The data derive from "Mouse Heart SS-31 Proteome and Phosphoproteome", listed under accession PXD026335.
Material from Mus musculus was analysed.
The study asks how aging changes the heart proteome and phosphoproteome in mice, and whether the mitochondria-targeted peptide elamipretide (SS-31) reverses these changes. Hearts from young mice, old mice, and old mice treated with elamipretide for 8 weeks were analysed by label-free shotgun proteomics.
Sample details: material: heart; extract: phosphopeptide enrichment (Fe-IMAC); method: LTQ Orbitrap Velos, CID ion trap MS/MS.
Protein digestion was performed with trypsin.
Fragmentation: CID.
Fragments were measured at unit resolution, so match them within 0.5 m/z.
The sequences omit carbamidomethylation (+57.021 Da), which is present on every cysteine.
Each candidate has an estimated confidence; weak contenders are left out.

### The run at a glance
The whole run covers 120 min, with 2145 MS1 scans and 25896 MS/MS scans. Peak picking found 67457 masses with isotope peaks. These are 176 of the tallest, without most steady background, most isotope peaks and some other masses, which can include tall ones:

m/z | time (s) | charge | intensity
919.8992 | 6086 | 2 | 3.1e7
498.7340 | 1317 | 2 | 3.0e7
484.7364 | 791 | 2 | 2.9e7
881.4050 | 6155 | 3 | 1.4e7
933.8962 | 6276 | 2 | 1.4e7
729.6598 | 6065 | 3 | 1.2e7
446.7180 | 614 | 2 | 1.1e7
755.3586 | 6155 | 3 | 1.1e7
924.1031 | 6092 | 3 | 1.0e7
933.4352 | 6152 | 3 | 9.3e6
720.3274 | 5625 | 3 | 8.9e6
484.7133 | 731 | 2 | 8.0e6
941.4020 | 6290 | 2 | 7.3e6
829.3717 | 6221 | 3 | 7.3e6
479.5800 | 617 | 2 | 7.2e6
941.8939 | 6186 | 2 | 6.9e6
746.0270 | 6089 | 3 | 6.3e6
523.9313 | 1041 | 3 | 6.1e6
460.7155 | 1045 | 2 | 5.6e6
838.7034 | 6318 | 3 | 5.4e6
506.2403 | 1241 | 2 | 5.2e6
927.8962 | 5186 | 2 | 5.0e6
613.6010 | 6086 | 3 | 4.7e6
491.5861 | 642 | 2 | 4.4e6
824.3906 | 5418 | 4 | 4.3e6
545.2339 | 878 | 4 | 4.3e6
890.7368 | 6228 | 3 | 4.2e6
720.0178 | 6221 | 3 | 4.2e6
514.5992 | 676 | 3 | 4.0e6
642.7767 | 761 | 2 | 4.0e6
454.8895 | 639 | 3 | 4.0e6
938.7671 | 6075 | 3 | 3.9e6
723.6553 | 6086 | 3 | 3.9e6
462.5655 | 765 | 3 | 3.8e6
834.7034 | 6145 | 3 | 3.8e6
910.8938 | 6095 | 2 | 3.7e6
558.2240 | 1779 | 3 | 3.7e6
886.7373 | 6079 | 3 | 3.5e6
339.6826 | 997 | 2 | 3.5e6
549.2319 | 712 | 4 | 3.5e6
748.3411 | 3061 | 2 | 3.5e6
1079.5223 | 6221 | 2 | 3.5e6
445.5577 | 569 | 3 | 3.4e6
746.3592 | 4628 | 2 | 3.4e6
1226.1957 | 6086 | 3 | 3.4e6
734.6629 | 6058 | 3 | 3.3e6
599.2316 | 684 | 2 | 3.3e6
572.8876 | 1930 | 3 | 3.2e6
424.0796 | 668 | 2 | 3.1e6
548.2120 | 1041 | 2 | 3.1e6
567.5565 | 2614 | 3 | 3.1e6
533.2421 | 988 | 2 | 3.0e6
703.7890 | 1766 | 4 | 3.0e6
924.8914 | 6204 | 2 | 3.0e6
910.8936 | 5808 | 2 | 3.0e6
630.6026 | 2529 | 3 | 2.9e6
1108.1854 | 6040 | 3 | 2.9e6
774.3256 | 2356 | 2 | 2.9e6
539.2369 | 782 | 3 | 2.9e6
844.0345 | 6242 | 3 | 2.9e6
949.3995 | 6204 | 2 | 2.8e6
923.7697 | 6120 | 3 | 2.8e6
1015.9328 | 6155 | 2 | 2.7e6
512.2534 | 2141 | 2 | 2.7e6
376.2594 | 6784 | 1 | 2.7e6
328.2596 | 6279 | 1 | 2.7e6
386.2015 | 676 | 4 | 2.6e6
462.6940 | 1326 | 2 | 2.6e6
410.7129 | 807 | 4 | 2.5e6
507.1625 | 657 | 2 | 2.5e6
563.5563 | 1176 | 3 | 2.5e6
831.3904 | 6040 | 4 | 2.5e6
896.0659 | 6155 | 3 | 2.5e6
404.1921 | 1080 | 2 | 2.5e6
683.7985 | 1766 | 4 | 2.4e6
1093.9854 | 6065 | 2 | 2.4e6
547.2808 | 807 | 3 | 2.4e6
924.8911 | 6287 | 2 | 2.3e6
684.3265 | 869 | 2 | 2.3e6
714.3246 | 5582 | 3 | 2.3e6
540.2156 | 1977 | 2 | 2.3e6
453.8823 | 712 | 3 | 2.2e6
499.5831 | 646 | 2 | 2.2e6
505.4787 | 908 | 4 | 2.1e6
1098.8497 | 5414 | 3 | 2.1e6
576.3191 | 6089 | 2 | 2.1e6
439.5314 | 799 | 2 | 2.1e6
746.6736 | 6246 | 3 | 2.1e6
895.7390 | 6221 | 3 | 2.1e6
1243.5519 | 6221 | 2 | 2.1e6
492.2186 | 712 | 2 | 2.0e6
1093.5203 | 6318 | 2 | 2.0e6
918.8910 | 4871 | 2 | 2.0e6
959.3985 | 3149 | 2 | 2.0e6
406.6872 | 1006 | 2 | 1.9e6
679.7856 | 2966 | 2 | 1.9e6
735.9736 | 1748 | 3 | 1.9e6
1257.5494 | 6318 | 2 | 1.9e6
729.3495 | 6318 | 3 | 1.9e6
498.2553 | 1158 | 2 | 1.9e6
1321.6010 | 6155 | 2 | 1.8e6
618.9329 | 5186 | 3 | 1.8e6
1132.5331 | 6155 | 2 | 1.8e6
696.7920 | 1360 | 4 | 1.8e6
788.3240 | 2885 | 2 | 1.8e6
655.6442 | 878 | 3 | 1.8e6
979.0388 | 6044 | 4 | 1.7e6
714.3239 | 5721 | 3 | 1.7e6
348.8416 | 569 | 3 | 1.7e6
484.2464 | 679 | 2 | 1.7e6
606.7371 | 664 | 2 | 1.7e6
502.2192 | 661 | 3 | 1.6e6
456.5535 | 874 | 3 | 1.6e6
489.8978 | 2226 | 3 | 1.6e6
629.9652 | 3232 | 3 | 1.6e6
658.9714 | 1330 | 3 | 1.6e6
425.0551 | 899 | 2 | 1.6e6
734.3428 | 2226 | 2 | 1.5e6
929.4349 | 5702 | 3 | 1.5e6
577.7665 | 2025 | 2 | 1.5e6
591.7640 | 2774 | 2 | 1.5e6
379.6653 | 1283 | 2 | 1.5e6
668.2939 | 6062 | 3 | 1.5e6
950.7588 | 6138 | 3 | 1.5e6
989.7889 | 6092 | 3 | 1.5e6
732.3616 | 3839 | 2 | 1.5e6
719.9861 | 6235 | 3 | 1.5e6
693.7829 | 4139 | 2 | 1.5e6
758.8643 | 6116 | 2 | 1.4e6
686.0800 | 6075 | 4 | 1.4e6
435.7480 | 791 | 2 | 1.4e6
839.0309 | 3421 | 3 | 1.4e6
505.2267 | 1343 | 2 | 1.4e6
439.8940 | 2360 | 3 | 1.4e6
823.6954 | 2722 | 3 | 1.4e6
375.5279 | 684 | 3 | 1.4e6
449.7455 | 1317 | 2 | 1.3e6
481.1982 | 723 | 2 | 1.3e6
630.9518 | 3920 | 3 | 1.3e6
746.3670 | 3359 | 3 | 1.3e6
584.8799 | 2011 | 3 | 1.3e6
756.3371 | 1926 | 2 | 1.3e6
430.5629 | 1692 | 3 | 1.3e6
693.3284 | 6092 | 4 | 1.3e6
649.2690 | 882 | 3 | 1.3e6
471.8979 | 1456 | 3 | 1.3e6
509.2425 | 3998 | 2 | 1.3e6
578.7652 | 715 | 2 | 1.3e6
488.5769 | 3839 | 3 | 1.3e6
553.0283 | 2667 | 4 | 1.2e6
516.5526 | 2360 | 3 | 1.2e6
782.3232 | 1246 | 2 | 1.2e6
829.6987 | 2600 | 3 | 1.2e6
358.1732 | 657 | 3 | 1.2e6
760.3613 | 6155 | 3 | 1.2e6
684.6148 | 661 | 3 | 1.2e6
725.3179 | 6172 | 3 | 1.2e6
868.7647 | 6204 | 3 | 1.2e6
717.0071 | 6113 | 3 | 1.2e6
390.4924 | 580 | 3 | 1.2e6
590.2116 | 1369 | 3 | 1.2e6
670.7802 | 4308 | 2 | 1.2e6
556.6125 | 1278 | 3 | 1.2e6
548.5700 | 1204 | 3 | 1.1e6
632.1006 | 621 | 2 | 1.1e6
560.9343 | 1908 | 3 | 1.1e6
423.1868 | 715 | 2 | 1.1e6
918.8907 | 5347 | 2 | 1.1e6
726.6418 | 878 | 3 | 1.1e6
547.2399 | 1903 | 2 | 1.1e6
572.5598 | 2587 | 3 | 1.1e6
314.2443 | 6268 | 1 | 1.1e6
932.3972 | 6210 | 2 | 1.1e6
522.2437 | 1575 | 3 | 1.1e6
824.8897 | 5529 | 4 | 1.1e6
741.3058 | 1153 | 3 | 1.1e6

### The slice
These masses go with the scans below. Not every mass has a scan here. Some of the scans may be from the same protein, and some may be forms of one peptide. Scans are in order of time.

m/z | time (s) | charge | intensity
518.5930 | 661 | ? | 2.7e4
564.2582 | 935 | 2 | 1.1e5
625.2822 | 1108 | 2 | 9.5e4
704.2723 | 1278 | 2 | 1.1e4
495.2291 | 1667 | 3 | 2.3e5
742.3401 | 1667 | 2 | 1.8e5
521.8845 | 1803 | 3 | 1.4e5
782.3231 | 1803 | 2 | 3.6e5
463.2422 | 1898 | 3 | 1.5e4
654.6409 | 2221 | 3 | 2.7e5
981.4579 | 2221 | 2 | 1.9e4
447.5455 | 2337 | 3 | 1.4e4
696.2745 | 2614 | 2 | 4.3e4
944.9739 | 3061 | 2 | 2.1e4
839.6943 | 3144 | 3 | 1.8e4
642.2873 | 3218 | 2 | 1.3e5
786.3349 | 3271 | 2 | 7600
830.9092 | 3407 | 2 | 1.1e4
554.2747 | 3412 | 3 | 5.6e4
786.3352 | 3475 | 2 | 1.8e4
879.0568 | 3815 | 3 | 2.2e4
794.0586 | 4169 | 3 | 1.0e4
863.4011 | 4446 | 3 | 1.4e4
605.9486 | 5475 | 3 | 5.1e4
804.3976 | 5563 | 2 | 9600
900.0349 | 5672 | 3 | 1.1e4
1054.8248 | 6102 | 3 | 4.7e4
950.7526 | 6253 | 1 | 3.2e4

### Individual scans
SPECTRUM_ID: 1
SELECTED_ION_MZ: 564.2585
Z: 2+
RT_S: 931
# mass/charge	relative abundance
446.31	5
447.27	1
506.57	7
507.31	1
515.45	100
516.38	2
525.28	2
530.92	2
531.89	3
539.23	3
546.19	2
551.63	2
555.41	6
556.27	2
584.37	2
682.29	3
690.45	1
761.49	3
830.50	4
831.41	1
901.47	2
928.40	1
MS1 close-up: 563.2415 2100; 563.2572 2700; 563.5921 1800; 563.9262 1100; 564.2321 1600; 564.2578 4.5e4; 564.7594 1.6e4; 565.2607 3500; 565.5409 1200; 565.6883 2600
Peak assignments: 446.31 = y4, 761.49 = y7 +AED, 682.29 = b6, 830.50 = y8-H3PO4, 901.47 = y9-H3PO4, 584.37 = b6-H3PO4, 539.23 = a5, 515.45 = parent-H3PO4^2, 555.41 = parent-H2O^2, 447.27 = y4+i, 831.41 = y8-H3PO4+i
Leading candidate: KAS(ph)AEDLSAR - confident, 99%
Source protein: Cardiac-enriched FHL2-interacting protein (CEFIP, D3Z1D3)

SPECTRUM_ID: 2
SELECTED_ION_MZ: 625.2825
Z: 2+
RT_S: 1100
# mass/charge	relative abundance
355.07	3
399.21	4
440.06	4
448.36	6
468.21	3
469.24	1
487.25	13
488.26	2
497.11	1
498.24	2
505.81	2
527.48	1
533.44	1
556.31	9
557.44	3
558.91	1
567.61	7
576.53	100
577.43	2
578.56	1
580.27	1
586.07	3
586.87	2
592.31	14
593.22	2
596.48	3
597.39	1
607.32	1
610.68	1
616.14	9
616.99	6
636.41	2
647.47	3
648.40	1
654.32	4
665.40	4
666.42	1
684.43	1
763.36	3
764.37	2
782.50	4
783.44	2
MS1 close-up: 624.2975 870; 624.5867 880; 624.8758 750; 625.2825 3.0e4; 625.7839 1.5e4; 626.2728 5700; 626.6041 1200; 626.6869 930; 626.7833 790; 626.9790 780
Peak assignments: 487.25 = y4, 654.32 = y5 +S(ph), 782.50 = y6 +K, 448.36 = y7^2 +L, 355.07 = b3 +(pyro)-QQD, 468.21 = b4 +L, 596.48 = b5 +K, 763.36 = b6 +S(ph), 556.31 = y5-H3PO4, 684.43 = y6-H3PO4, 665.40 = b6-H3PO4, 576.53 = parent-H3PO4^2, 616.14 = parent-H2O^2, 488.26 = y4+i, 557.44 = y5-H3PO4+i, 597.39 = b5+i, 666.42 = b6-H3PO4+i, 783.44 = y6+i
Leading candidate: (pyro)-QQDLKS(ph)PSQR - fairly confident, 95%
Source protein: Catenin alpha-3 (Ctnna3, Q65CL1)

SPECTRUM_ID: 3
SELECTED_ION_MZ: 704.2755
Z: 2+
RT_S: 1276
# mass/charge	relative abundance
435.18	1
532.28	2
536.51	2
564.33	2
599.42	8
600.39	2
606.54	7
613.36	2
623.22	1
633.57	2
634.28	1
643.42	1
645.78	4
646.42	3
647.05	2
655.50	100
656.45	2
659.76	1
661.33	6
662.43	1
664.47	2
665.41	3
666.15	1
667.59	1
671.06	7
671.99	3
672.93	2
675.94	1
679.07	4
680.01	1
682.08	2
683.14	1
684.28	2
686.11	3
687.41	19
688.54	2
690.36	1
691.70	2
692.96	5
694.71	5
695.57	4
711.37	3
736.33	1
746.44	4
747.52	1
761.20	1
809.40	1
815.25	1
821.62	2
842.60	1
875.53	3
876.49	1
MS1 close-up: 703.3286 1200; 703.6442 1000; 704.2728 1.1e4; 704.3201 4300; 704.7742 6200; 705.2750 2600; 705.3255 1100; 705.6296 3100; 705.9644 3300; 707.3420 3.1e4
Peak assignments: 599.42 = y5, 746.44 = y6 +M(ox), 875.53 = y7 +E, 536.51 = y9-H3PO4^2, 711.37 = b6-H3PO4, 655.50 = parent-H3PO4^2, 600.39 = y5+i, 747.52 = y6+i, 876.49 = y7+i
Leading candidate: AS(ph)T(ph)IEM(ox)PQQAR - fairly confident, 90%
Source protein: Phospholamban (Pln, P61014)

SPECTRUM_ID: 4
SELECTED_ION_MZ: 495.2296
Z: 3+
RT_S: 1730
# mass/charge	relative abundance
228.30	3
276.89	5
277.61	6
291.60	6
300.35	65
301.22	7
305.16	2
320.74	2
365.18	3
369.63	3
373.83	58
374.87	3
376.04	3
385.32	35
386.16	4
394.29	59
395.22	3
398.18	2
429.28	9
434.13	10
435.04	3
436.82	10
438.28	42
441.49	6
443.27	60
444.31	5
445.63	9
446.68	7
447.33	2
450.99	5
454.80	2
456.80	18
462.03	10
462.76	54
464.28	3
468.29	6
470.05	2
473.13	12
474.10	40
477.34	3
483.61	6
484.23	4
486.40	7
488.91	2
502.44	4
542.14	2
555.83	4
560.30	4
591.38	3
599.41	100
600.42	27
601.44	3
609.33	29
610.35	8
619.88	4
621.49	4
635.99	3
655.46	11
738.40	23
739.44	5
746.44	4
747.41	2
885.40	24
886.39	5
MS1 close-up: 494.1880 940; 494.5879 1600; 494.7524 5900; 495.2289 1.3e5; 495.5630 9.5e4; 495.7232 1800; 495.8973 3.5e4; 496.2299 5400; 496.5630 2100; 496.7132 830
Peak assignments: 502.44 = y4, 599.41 = y5 +P, 300.35 = y5^2, 746.44 = y6 +M(ox), 373.83 = y6^2, 438.28 = y7^2 +E, 609.33 = b5, 738.40 = b6 +E, 885.40 = b7 +M(ox), 443.27 = b7^2, 555.83 = b9^2 +PQ, 429.28 = y7-H2O^2, 398.18 = b4-H3PO4, 320.74 = b6-H3PO4^2, 394.29 = b7-H3PO4^2, 434.13 = b7-H2O^2, 655.46 = b11^2 or y11-H2O^2, 462.76 = parent-H3PO4^3, 600.42 = y5+i, 610.35 = b5+i, 739.44 = b6+i, 886.39 = b7+i
Leading candidate: RAS(ph)TIEM(ox)PQQAR - fairly confident, 90% or RAST(ph)IEM(ox)PQQAR - doubtful, 5%
Localization is not certain.
Source protein: Phospholamban (Pln, P61014)

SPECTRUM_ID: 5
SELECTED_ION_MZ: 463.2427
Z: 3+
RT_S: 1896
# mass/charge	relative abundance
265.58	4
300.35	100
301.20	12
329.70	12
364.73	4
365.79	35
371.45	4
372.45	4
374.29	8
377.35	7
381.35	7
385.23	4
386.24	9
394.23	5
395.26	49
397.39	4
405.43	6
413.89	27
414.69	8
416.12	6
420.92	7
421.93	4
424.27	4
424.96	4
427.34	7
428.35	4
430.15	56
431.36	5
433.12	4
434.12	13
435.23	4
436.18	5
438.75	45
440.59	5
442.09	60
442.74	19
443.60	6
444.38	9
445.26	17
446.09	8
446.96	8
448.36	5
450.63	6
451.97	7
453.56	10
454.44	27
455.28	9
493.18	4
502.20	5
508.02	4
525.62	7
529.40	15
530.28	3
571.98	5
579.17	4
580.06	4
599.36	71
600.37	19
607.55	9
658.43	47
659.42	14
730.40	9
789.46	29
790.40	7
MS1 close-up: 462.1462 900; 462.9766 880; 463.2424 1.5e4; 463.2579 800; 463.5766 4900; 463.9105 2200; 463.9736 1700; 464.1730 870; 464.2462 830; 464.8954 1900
Against scan 4, this peptide measures about 95.96 Da lighter. Recurring here: scan 4's y5 and y5^2. Moved by the same mass, divided by the ion's charge: scan 4's b7 to 789.46, b7^2 to 395.26.
Peak assignments: 374.29 = y3 +QAR, 599.36 = y5 +PQ, 300.35 = y5^2, 730.40 = y6 +M, 365.79 = y6^2, 430.15 = y7^2 +E, 529.40 = b5, 658.43 = b6 +E, 329.70 = b6^2, 789.46 = b7 +M, 395.26 = b7^2, 386.24 = b7-H2O^2, 607.55 = b11^2 or y11-H2O^2, 530.28 = b5+i, 600.37 = y5+i, 659.42 = b6+i, 790.40 = b7+i
Leading candidate: RASTIEMPQQAR - confident, 99%
Source protein: Phospholamban (Pln, P61014)

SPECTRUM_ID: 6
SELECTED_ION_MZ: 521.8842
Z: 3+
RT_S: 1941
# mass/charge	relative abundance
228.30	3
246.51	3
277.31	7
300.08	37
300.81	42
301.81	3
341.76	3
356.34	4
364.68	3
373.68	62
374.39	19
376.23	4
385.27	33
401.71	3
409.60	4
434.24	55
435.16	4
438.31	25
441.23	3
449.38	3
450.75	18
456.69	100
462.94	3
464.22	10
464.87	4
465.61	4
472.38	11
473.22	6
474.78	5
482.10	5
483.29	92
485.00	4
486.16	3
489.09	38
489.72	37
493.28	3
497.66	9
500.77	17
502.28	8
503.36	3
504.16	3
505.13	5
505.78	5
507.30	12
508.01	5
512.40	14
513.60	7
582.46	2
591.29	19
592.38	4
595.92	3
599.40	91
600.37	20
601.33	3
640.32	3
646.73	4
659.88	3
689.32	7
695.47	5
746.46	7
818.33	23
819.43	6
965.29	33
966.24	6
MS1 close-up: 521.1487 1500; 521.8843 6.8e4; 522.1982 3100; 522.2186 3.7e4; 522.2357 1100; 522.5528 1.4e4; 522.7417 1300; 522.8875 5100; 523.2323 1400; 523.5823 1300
Relative to scan 4, the neutral mass is about 79.96 Da heavier. The peaks in common include scan 4's y4, y5, y6, y6^2 and y7^2. Moved by the same mass, divided by the ion's charge: that scan's b5 to 689.32, b6 to 818.33, b7 to 965.29, b7^2 to 483.29, b9^2 to 595.92.
Peak assignments: 502.28 = y4, 599.40 = y5 +P, 746.46 = y6 +M(ox), 373.68 = y6^2, 438.31 = y7^2 +E, 689.32 = b5, 818.33 = b6 +E, 965.29 = b7 +M(ox), 483.29 = b7^2, 595.92 = b9^2 +PQ, 591.29 = b5-H3PO4, 434.24 = b7-H3PO4^2, 489.09 = parent-H3PO4^3, 503.36 = y4+i, 592.38 = b5-H3PO4+i, 600.37 = y5+i, 819.43 = b6+i, 966.24 = b7+i
Leading candidate: RAS(ph)T(ph)IEM(ox)PQQAR - confident, 99%
Source protein: Phospholamban (Pln, P61014)

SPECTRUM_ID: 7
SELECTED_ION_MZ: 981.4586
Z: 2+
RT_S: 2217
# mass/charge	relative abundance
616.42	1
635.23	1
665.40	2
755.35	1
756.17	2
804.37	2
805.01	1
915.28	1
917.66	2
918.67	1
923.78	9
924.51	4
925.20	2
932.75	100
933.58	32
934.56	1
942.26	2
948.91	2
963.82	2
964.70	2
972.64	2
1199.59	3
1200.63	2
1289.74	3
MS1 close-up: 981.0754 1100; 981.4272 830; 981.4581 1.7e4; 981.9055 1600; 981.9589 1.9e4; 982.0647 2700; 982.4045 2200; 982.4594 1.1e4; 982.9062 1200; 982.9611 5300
Peak assignments: 1199.59 = y11, 804.37 = y14^2 +LKS(ph), 665.40 = b6-H3PO4, 932.75 = parent-H3PO4^2, 1200.63 = y11+i
Leading candidate: (pyro)-QQDLKS(ph)PSQRDEIAGAR - fairly confident, 85%
Source protein: Catenin alpha-3 (Ctnna3, Q65CL1)

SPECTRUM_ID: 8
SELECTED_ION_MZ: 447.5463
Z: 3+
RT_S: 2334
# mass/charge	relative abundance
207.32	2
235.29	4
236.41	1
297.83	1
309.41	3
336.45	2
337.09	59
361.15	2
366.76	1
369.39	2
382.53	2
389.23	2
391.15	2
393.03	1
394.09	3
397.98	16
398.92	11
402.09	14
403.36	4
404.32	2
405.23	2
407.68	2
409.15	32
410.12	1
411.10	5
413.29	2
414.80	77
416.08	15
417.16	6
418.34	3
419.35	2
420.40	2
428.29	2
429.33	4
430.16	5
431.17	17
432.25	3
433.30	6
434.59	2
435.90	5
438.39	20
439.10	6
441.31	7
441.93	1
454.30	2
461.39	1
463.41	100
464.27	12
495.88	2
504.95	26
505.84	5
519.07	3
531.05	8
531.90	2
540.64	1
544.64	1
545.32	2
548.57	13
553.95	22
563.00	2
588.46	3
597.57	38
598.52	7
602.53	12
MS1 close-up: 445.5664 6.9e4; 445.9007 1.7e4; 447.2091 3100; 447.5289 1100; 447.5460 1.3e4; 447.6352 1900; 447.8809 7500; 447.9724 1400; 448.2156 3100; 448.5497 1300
Peak assignments: 463.41 = y8^2, 553.95 = y9^2 +T(ph), 597.57 = y10^2 +S, 416.08 = b3 +FST(ph), 504.95 = y9-H3PO4^2, 548.57 = y10-H3PO4^2
Leading candidate: FST(ph)PPGEKLER - confident, 98%
Source protein: Isoform 3 of Titin (Ttn, A2ASS6-3) (or a close relative)

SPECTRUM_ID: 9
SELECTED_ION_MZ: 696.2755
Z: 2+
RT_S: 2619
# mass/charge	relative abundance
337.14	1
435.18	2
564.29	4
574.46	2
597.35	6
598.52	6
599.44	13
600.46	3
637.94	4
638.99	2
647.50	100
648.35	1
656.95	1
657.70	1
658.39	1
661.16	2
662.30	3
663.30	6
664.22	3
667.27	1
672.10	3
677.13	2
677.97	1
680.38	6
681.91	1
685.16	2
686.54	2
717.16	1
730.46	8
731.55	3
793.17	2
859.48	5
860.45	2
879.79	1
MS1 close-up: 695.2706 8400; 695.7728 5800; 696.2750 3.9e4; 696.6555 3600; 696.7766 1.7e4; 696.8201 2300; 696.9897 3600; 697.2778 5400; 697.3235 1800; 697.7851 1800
Relative to scan 3, this peptide measures about 16.00 Da lighter. Shared peaks include that scan's y5. Moved by the same mass: scan 3's y6 to 730.46, y7 to 859.48.
Peak assignments: 599.44 = y5, 730.46 = y6 +M, 859.48 = y7 +E, 662.30 = b5, 793.17 = b6 +M, 435.18 = b4-H3PO4, 564.29 = b5-H3PO4, 647.50 = parent-H3PO4^2, 600.46 = y5+i, 731.55 = y6+i, 860.45 = y7+i
Leading candidate: AS(ph)T(ph)IEMPQQAR - fairly confident, 90%
Source protein: Phospholamban (Pln, P61014)

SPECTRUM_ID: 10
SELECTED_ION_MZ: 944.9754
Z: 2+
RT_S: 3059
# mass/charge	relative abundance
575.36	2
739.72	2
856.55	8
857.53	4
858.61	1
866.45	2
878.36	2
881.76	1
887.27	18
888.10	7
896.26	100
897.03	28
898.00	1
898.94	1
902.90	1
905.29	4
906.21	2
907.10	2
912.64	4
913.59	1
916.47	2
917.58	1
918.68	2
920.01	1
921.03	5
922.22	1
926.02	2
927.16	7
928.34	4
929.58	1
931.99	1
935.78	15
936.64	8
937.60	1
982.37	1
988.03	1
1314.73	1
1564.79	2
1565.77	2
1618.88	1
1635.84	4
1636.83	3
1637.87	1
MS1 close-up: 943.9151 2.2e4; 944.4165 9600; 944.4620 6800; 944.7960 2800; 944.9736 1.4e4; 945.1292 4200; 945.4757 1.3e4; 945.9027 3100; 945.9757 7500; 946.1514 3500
Peak assignments: -
Leading candidate: no confident match

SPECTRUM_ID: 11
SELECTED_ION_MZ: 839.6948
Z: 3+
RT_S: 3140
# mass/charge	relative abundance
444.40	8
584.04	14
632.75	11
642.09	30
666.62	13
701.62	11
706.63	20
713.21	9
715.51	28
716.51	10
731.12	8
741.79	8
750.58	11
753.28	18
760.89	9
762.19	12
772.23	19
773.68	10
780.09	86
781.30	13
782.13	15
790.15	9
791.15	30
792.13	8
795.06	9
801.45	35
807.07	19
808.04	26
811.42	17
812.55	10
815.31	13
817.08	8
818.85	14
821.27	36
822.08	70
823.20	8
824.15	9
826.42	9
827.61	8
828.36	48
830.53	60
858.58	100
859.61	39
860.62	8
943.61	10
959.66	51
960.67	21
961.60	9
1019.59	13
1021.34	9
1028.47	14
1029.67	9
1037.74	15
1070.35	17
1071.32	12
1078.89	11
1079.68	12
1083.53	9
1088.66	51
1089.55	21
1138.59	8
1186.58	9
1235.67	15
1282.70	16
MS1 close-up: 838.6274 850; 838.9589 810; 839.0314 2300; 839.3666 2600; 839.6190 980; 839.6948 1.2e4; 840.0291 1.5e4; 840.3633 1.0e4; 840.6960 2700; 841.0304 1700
Peak assignments: 444.40 = y4, 858.58 = y8, 959.66 = y9 +T, 1088.66 = y10 +E, 1235.67 = y11 +F, 826.42 = y15^2, 1282.70 = b11, 642.09 = b11^2, 715.51 = b12^2 +F, 780.09 = b13^2 +E, 830.53 = b14^2 +T, 943.61 = b16^2 +PE, 1037.74 = b18^2 +ST, 666.62 = b12-H3PO4^2, 731.12 = b13-H3PO4^2, 1028.47 = b18-H2O^2, 859.61 = y8+i, 960.67 = y9+i, 1089.55 = y10+i
Leading candidate: NEPRSS(ph)DSEEAFETPESTTPVK - doubtful, 35% or NEPRS(ph)SDSEEAFETPESTTPVK - doubtful, 35% or NEPRSSDS(ph)EEAFETPESTTPVK - doubtful, 20%
Localization is not certain.
Source protein: Transforming acidic coiled-coil-containing protein 2 (Tacc2, Q9JJG0)

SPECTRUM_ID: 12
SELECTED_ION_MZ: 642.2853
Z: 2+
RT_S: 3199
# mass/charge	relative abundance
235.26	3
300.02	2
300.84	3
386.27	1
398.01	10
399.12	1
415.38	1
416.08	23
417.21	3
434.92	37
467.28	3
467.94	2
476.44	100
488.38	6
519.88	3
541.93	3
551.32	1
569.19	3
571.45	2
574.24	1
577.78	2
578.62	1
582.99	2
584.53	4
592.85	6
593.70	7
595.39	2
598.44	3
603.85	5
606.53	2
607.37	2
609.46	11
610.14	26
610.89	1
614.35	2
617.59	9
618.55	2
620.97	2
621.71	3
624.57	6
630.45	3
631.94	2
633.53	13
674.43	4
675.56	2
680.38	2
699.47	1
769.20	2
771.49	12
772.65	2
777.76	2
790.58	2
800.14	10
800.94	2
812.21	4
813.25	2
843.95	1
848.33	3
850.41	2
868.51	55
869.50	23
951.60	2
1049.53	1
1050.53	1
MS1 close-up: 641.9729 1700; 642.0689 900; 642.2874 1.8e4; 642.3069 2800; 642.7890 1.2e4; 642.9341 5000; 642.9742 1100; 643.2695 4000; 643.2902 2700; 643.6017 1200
Peak assignments: 488.38 = y4, 617.59 = y5 +E, 674.43 = y6 +G, 771.49 = y7 +P, 868.51 = y8 +P, 434.92 = y8^2, 235.26 = b2 +FS, 416.08 = b3 +T(ph), 610.14 = b5 +PP, 951.60 = y9-H3PO4, 476.44 = y9-H3PO4^2, 519.88 = y10-H3PO4^2, 398.01 = b3-H2O, 415.38 = b4-H3PO4, 569.19 = b6-H3PO4, 633.53 = parent-H2O^2, 399.12 = b3-H2O+i, 618.55 = y5+i, 675.56 = y6+i, 772.65 = y7+i, 869.50 = y8+i
Leading candidate: FST(ph)PPGEALER - fairly confident, 95%
Source protein: Isoform 3 of Titin (Ttn, A2ASS6-3)

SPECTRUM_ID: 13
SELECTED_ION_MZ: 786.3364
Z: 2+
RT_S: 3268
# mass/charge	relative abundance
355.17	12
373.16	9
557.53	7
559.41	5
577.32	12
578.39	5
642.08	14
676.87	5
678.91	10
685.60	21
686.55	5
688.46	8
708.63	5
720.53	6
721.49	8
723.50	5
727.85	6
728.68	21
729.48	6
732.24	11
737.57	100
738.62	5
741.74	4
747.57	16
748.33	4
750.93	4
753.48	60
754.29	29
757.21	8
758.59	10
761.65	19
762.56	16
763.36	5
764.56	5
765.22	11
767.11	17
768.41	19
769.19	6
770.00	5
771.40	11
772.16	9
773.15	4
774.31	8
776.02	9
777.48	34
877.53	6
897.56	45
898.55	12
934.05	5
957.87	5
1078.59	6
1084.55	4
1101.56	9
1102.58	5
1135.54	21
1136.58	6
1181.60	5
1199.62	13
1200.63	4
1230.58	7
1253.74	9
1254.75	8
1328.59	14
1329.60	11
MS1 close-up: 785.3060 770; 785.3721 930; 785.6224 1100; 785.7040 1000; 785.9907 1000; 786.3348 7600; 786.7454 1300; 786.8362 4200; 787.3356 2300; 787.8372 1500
Peak assignments: 373.16 = y3 +EPK, 557.53 = y5 +AI, 897.56 = y8 +PNE, 1078.59 = y9 +T(ph), 1135.54 = y10 +G, 642.08 = y11^2 +F, 685.60 = y12^2 +S, 1199.62 = b11, 1328.59 = b12 +E, 355.17 = y3-H2O, 577.32 = b6-H3PO4, 1101.56 = b11-H3PO4, 1181.60 = b11-H2O, 1230.58 = b12-H3PO4, 737.57 = parent-H3PO4^2, 777.48 = parent-H2O^2, 578.39 = b6-H3PO4+i, 898.55 = y8+i, 1102.58 = b11-H3PO4+i, 1136.58 = y10+i, 1200.63 = b11+i, 1329.60 = b12+i
Leading candidate: SDSFGT(ph)PNEAIEPK - confident, 98%
Source protein: Isoform 3 of Titin (Ttn, A2ASS6-3) (or a close relative)

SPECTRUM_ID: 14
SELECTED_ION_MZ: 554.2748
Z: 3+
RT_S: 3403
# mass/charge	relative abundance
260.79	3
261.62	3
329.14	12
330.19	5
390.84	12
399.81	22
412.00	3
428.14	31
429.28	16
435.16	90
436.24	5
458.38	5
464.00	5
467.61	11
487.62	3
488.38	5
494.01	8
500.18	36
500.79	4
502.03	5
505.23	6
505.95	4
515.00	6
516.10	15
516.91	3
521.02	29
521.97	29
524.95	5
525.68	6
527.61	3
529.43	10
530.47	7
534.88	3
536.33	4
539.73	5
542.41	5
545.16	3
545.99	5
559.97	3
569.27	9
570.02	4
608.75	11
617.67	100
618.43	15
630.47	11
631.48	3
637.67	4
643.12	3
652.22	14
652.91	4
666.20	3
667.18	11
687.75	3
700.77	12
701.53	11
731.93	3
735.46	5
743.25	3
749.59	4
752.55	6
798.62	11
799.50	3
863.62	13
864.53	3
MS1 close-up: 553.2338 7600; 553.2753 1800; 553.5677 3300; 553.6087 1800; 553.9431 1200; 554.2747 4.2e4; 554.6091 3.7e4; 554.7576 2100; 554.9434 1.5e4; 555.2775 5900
Peak assignments: 329.14 = y3 +PGR, 458.38 = y4 +E, 529.43 = y5 +A, 630.47 = y6 +T, 798.62 = y8 +PA, 399.81 = y8^2, 569.27 = y11^2 +PLK, 617.67 = y12^2 +P, 749.59 = y14^2 +PS(ph), 500.18 = y14^3, 428.14 = b3 +YPS(ph), 735.46 = b6 +PPL, 863.62 = b7 +K, 667.18 = b12^2, 390.84 = y8-H2O^2, 652.22 = y13-H3PO4^2, 435.16 = y13-H3PO4^3, 700.77 = y14-H3PO4^2 or y13^2, 521.97 = parent-H3PO4^3, 631.48 = y6+i, 799.50 = y8+i, 864.53 = b7+i
Leading candidate: YPS(ph)PPLKPATAEPGR - confident, 99%
Source protein: Cardiac-enriched FHL2-interacting protein (CEFIP, D3Z1D3)

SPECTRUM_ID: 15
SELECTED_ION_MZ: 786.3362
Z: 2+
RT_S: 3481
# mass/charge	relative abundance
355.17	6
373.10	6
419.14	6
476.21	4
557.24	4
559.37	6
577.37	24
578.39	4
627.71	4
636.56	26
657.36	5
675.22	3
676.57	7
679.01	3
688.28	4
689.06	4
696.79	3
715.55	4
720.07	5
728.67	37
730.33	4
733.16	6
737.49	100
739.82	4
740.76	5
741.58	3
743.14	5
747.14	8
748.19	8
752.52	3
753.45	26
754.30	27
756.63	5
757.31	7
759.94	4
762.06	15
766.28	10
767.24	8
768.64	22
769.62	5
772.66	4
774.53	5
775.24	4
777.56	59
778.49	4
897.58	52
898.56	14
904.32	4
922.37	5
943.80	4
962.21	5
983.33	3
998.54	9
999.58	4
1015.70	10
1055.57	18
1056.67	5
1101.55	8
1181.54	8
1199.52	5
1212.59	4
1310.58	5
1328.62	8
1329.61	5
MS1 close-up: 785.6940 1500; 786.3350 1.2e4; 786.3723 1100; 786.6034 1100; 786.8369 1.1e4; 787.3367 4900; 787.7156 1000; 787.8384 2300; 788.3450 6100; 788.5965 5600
Same precursor as scan 13, but 4 min later. A modification may sit on another residue here, which would move the fragments between the two sites. Recurring here: that scan's b11, b12 and y8.
Peak assignments: 897.58 = y8, 998.54 = y9 +T, 1055.57 = y10 +G, 675.22 = b6, 1015.70 = b9 +PNE, 1199.52 = b11 +AI, 1328.62 = b12 +E, 636.56 = y12-H3PO4^2, 419.14 = b4-H3PO4, 476.21 = b5-H3PO4, 577.37 = b6-H3PO4, 657.36 = b6-H2O, 754.30 = b7-H2O, 1101.55 = b11-H3PO4, 1181.54 = b11-H2O, 1310.58 = b12-H2O, 737.49 = parent-H3PO4^2, 777.56 = parent-H2O^2, 578.39 = b6-H3PO4+i, 898.56 = y8+i, 999.58 = y9+i, 1056.67 = y10+i, 1329.61 = b12+i
Leading candidate: SDS(ph)FGTPNEAIEPK - fairly confident, 90% or S(ph)DSFGTPNEAIEPK - doubtful, 10%
Localization is not certain.
Source protein: Isoform 3 of Titin (Ttn, A2ASS6-3) (or a close relative)

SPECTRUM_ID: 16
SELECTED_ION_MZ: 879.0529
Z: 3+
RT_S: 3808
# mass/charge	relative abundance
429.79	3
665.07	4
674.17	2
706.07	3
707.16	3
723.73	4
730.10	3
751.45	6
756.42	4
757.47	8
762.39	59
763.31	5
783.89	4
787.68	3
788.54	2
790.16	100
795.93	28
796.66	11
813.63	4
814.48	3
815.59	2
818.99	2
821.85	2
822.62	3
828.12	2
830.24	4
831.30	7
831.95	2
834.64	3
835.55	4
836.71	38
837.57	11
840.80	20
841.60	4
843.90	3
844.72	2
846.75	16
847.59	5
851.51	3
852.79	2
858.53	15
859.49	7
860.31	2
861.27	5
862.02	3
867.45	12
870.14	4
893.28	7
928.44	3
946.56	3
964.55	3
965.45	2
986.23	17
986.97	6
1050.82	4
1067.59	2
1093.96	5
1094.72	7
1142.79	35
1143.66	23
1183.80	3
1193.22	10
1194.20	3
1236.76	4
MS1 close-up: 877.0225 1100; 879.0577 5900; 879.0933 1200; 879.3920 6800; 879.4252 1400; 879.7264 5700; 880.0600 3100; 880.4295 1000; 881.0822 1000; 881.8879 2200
Peak assignments: 858.53 = y8, 836.71 = y14^2, 986.23 = y17^2 +GEI, 1142.79 = y20^2 +PSE, 762.39 = y20^3, 1193.22 = y21^2 +T, 795.93 = y21^3, 1236.76 = y22^2 +S, 964.55 = b9, 843.90 = y15-H3PO4^2, 790.16 = b14-H3PO4^2, 840.80 = b15-H3PO4^2, 846.75 = parent-H3PO4^3, 859.49 = y8+i, 965.45 = b9+i
Leading candidate: YSTPSEGEIPERYS(ph)TPSGEALER - doubtful, 35% or YSTPSEGEIPERYST(ph)PSGEALER - doubtful, 30% or YSTPSEGEIPERY(ph)STPSGEALER - doubtful, 20%
Localization is not certain.
Source protein: Isoform 3 of Titin (Ttn, A2ASS6-3)

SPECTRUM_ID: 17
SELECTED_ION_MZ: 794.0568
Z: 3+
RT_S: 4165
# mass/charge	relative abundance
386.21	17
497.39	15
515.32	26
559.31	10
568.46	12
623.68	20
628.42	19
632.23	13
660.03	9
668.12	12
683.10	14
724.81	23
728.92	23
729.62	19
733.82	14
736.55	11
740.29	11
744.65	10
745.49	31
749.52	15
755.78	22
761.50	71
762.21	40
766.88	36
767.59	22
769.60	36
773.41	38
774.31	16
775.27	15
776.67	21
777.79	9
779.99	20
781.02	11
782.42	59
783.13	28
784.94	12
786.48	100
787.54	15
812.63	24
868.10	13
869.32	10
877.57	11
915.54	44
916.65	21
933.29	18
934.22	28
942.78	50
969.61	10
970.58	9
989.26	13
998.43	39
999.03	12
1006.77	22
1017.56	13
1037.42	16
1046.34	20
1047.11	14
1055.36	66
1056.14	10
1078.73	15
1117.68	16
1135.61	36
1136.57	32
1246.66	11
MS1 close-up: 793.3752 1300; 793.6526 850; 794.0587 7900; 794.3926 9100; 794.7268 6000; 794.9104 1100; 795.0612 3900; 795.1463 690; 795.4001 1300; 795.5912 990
Peak assignments: 386.21 = y3 +NPR, 515.32 = y4 +E, 628.42 = y5 +L, 786.48 = y7 +GT, 915.54 = y8 +E, 1135.61 = y10 +GY, 568.46 = y10^2, 683.10 = y12^2 +TQ, 784.94 = y14^2 +GM(ox), 942.78 = y17^2 +PAF, 1006.77 = y18^2 +K, 497.39 = b5, 812.63 = b8 +PAF, 1117.68 = b11 +GM(ox)T, 559.31 = b11^2, 998.43 = b19^2, 1055.36 = b20^2 +N, 1246.66 = y11-NH3, 868.10 = b17-H2O^2, 787.54 = y7+i, 916.65 = y8+i, 1136.57 = y10+i
Leading candidate: GPTLKPAFGM(ox)TQGYEGTLENPR - confident, 99%
Source protein: Isoform 3 of Titin (Ttn, A2ASS6-3)

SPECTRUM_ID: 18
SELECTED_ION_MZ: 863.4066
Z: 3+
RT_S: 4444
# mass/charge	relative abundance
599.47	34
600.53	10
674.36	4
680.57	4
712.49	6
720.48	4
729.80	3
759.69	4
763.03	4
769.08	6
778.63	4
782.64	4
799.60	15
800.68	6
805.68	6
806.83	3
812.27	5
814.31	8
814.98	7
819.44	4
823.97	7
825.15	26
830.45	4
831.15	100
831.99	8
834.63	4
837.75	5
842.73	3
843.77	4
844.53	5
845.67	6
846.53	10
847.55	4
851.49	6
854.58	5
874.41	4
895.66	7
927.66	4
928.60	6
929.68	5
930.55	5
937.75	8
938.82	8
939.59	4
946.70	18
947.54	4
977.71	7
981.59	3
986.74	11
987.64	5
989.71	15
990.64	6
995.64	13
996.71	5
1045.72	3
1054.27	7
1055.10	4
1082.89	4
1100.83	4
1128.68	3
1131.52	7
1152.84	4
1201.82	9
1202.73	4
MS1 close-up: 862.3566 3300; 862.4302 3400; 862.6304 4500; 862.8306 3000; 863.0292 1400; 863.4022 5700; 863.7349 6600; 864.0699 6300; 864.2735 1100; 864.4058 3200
Peak assignments: 599.47 = y5, 799.60 = y7 +SL, 927.66 = y8 +Q, 989.71 = y17^2, 1201.82 = y20^2 +S(ph)QE, 995.64 = b17^2, 844.53 = b8-H3PO4, 680.57 = b12-H3PO4^2, 846.53 = b15-H3PO4^2, 946.70 = b17-H3PO4^2, 986.74 = b17-H2O^2, 938.82 = b16^2 or y16^2, 831.15 = parent-H3PO4^3, 600.53 = y5+i, 800.68 = y7+i
Leading candidate: SVS(ph)QETETERETGFQSLPLNQK - tentative, 60% or S(ph)VSQETETERETGFQSLPLNQK - doubtful, 30%
Localization is not certain.
Source protein: Cardiac-enriched FHL2-interacting protein (CEFIP, D3Z1D3)

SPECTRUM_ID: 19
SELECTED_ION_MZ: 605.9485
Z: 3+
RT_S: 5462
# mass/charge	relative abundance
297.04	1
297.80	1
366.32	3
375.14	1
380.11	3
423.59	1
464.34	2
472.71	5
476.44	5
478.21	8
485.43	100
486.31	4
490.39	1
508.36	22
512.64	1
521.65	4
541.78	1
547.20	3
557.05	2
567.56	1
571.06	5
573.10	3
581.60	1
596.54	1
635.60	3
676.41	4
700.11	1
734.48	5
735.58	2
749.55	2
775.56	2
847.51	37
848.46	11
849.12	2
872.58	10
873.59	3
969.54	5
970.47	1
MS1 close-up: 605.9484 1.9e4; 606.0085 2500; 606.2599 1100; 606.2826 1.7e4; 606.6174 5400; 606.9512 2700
Peak assignments: 547.20 = y4, 676.41 = y5 +E, 775.56 = y6 +V, 872.58 = y7 +P, 969.54 = y8 +P, 485.43 = y8^2, 734.48 = b6, 847.51 = b7 +L, 571.06 = b10^2 +PPV, 635.60 = b11^2 +E, 476.44 = y8-H2O^2, 749.55 = b7-H3PO4, 735.58 = b6+i, 848.46 = b7+i, 873.59 = y7+i, 970.47 = y8+i
Leading candidate: KGS(ph)FSFLPPVEEENR - tentative, 55% or KGSFS(ph)FLPPVEEENR - tentative, 40%
Localization is not certain.
Source protein: Cardiac-enriched FHL2-interacting protein (CEFIP, D3Z1D3)

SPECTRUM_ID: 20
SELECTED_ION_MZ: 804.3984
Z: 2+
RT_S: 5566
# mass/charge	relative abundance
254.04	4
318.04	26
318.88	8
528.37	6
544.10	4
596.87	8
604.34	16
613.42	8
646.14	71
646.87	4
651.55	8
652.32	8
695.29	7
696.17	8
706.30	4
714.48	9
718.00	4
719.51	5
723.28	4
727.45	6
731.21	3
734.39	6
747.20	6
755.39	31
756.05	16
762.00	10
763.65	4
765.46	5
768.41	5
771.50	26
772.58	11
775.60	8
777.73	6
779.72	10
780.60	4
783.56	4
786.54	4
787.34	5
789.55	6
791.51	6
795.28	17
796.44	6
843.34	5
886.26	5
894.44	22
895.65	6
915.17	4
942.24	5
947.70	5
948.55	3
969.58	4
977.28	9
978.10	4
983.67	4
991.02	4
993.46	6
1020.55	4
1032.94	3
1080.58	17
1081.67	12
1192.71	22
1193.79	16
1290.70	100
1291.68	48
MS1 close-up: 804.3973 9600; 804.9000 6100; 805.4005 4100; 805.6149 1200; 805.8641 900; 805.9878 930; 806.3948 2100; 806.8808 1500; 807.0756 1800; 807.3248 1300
Peak assignments: 613.42 = y5, 727.45 = y6 +N, 894.44 = y7 +S(ph), 993.46 = y8 +V, 1080.58 = y9 +S, 1290.70 = y11 +PI, 646.14 = y11^2, 318.04 = b3 +M(ox)AV, 528.37 = b5 +PI, 714.48 = b7 +SV, 1192.71 = y11-H3PO4, 596.87 = y11-H3PO4^2, 783.56 = b8-H3PO4, 755.39 = parent-H3PO4^2, 795.28 = parent-H2O^2, 1081.67 = y9+i, 1291.68 = y11+i
Leading candidate: M(ox)AVPISVS(ph)NPDLLR - confident, 99%
Source protein: Acetyl-CoA carboxylase 2 (Acacb, E9Q4Z2)

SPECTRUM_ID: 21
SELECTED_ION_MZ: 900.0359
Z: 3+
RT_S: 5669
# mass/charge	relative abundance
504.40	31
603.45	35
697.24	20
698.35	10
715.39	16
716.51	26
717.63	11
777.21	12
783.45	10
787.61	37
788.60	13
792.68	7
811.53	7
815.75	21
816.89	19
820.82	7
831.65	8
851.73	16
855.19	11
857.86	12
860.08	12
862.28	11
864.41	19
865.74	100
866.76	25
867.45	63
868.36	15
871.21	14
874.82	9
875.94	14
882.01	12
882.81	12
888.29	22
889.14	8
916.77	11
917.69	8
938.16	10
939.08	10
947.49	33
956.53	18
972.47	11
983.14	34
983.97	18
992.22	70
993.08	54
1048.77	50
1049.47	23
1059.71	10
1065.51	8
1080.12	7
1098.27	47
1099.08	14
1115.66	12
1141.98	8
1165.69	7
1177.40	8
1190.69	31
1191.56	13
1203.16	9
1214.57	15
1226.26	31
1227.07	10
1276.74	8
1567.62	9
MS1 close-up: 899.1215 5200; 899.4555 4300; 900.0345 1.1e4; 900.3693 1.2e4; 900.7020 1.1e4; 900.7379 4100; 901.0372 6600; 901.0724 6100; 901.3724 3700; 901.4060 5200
Peak assignments: 504.40 = y5, 603.45 = y6 +V, 716.51 = y7 +L, 787.61 = y8 +A, 820.82 = y16^2, 864.41 = y17^2 +S, 715.39 = b6, 972.47 = b8 +PC, 956.53 = b17^2, 992.22 = b18^2 +A, 1048.77 = b19^2 +L, 1098.27 = b20^2 +V, 1190.69 = b22^2 +NA, 1226.26 = b23^2 +A, 1115.66 = y11-NH3, 811.53 = y16-H2O^2, 855.19 = y17-H2O^2, 697.24 = b6-H2O, 947.49 = b17-H2O^2, 983.14 = b18-H2O^2, 1177.40 = b23-H3PO4^2, 867.45 = parent-H3PO4^3, 698.35 = b6-H2O+i, 717.63 = y7+i, 788.60 = y8+i
Leading candidate: M(ox)SDS(ph)PTPCSGSSFEDTEALVNAATK - doubtful, 35% or M(ox)SDSPTPCSGSS(ph)FEDTEALVNAATK - doubtful, 20% or M(ox)SDSPTPCSGS(ph)SFEDTEALVNAATK - doubtful, 15% or M(ox)S(ph)DSPTPCSGSSFEDTEALVNAATK - doubtful, 10%
Localization is not certain.
Source protein: Transforming acidic coiled-coil-containing protein 2 (Tacc2, Q9JJG0), if the peptide is right

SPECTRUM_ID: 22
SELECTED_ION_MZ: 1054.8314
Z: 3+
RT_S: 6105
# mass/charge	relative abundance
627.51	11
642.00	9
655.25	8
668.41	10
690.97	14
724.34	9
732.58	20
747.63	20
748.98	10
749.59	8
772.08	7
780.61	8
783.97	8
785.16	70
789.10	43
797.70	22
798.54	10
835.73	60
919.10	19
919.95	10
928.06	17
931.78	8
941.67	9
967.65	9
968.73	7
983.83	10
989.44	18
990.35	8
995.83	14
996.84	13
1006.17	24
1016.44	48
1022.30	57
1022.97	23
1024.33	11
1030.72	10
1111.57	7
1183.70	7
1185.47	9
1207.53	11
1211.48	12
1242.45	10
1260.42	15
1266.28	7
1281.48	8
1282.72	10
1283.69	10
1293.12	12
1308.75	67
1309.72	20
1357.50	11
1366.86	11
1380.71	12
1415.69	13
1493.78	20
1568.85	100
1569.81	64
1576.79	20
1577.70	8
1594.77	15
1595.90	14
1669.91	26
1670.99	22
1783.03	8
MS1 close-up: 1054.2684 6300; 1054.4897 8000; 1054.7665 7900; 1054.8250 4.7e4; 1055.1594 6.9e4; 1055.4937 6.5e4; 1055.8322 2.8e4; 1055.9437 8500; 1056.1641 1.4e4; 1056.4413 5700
Peak assignments: 1308.75 = y12, 655.25 = y12^2, 1568.85 = y14 +PY, 785.16 = y14^2, 1669.91 = y15 +T, 835.73 = y15^2, 1783.03 = y16 +L, 941.67 = y17^2 +V, 724.34 = b6, 1281.48 = b11, 1380.71 = b12 +V, 690.97 = b12^2, 1493.78 = b13 +L, 747.63 = b13^2, 1594.77 = b14 +T, 1242.45 = b22^2, 1415.69 = b25^2 +TFV, 1183.70 = b11-H3PO4, 1282.72 = b12-H3PO4, 1576.79 = b14-H2O, 748.98 = b14-H3PO4^2, 789.10 = b14-H2O^2, 797.70 = b15-H3PO4^2, 919.10 = b16-H2O^2, 1283.69 = b23-H2O^2, 967.65 = b17-H2O^2 or b8, 1022.30 = parent-H3PO4^3, 1309.72 = y12+i, 1569.81 = y14+i, 1577.70 = b14-H2O+i, 1595.90 = b14+i, 1670.99 = y15+i
Leading candidate: GICES(ph)PDKVSQVLTPYPSESLDTFVDAK - fairly confident, 85%
Source protein: Isoform 3 of Titin (Ttn, A2ASS6-3)

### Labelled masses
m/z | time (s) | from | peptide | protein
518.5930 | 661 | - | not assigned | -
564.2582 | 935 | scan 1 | KAS(ph)AEDLSAR | CEFIP
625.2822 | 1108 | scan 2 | (pyro)-QQDLKS(ph)PSQR | Ctnna3
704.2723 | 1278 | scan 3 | AS(ph)T(ph)IEM(ox)PQQAR | Pln
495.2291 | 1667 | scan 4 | RAS(ph)TIEM(ox)PQQAR (site uncertain) | Pln
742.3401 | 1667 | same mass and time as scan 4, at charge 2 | RAS(ph)TIEM(ox)PQQAR (site uncertain) | Pln
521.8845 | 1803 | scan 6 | RAS(ph)T(ph)IEM(ox)PQQAR | Pln
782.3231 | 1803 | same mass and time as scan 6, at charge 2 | RAS(ph)T(ph)IEM(ox)PQQAR | Pln
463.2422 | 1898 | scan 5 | RASTIEMPQQAR | Pln
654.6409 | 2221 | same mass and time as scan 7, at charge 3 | (pyro)-QQDLKS(ph)PSQRDEIAGAR | Ctnna3
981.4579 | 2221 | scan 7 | (pyro)-QQDLKS(ph)PSQRDEIAGAR | Ctnna3
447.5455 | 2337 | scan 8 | FST(ph)PPGEKLER | Ttn (or a close relative)
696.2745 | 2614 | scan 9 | AS(ph)T(ph)IEMPQQAR | Pln
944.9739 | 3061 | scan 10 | not assigned | -
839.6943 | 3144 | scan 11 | NEPRSS(ph)DSEEAFETPESTTPVK (site uncertain) | Tacc2
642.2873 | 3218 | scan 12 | FST(ph)PPGEALER | Ttn
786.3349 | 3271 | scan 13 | SDSFGT(ph)PNEAIEPK | Ttn (or a close relative)
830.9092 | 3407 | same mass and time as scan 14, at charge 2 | YPS(ph)PPLKPATAEPGR | CEFIP
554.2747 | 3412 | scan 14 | YPS(ph)PPLKPATAEPGR | CEFIP
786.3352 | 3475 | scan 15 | SDS(ph)FGTPNEAIEPK (site uncertain) | Ttn (or a close relative)
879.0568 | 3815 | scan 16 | YSTPSEGEIPERYS(ph)TPSGEALER (site uncertain) | Ttn
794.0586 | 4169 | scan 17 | GPTLKPAFGM(ox)TQGYEGTLENPR | Ttn
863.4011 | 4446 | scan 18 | SVS(ph)QETETERETGFQSLPLNQK (site uncertain) | CEFIP
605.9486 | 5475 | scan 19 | KGS(ph)FSFLPPVEEENR (site uncertain) | CEFIP
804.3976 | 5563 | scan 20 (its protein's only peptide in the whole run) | M(ox)AVPISVS(ph)NPDLLR | Acacb (rests on one peptide)
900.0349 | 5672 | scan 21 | M(ox)SDS(ph)PTPCSGSSFEDTEALVNAATK (only a guess) | Tacc2, if the peptide is right
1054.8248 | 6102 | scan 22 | GICES(ph)PDKVSQVLTPYPSESLDTFVDAK | Ttn
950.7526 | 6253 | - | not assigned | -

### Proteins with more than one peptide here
- Scans 1, 14, 18 and 19: 4 peptides of Cardiac-enriched FHL2-interacting protein (CEFIP, D3Z1D3). These scans cover residues 250-264, 675-696, 811-820 and 952-966 of its 1412 residues.
- Scans 2 and 7: 2 peptides of Catenin alpha-3 (Ctnna3, Q65CL1). These scans cover residues 192-208 of its 895 residues.
- Scans 3, 4, 5, 6 and 9: 2 peptides of Phospholamban (Pln, P61014). These scans cover residues 14-25 of its 52 residues.
- Scans 8, 12, 13, 15, 16, 17 and 22: 6 peptides of Isoform 3 of Titin (Ttn, A2ASS6-3). These scans cover residues 3823-3850, 4685-4706, 4921-4943, 4977-4987, 5010-5020 and 5068-5081 of its 5508 residues. 2 of the peptides could also come from a close relative.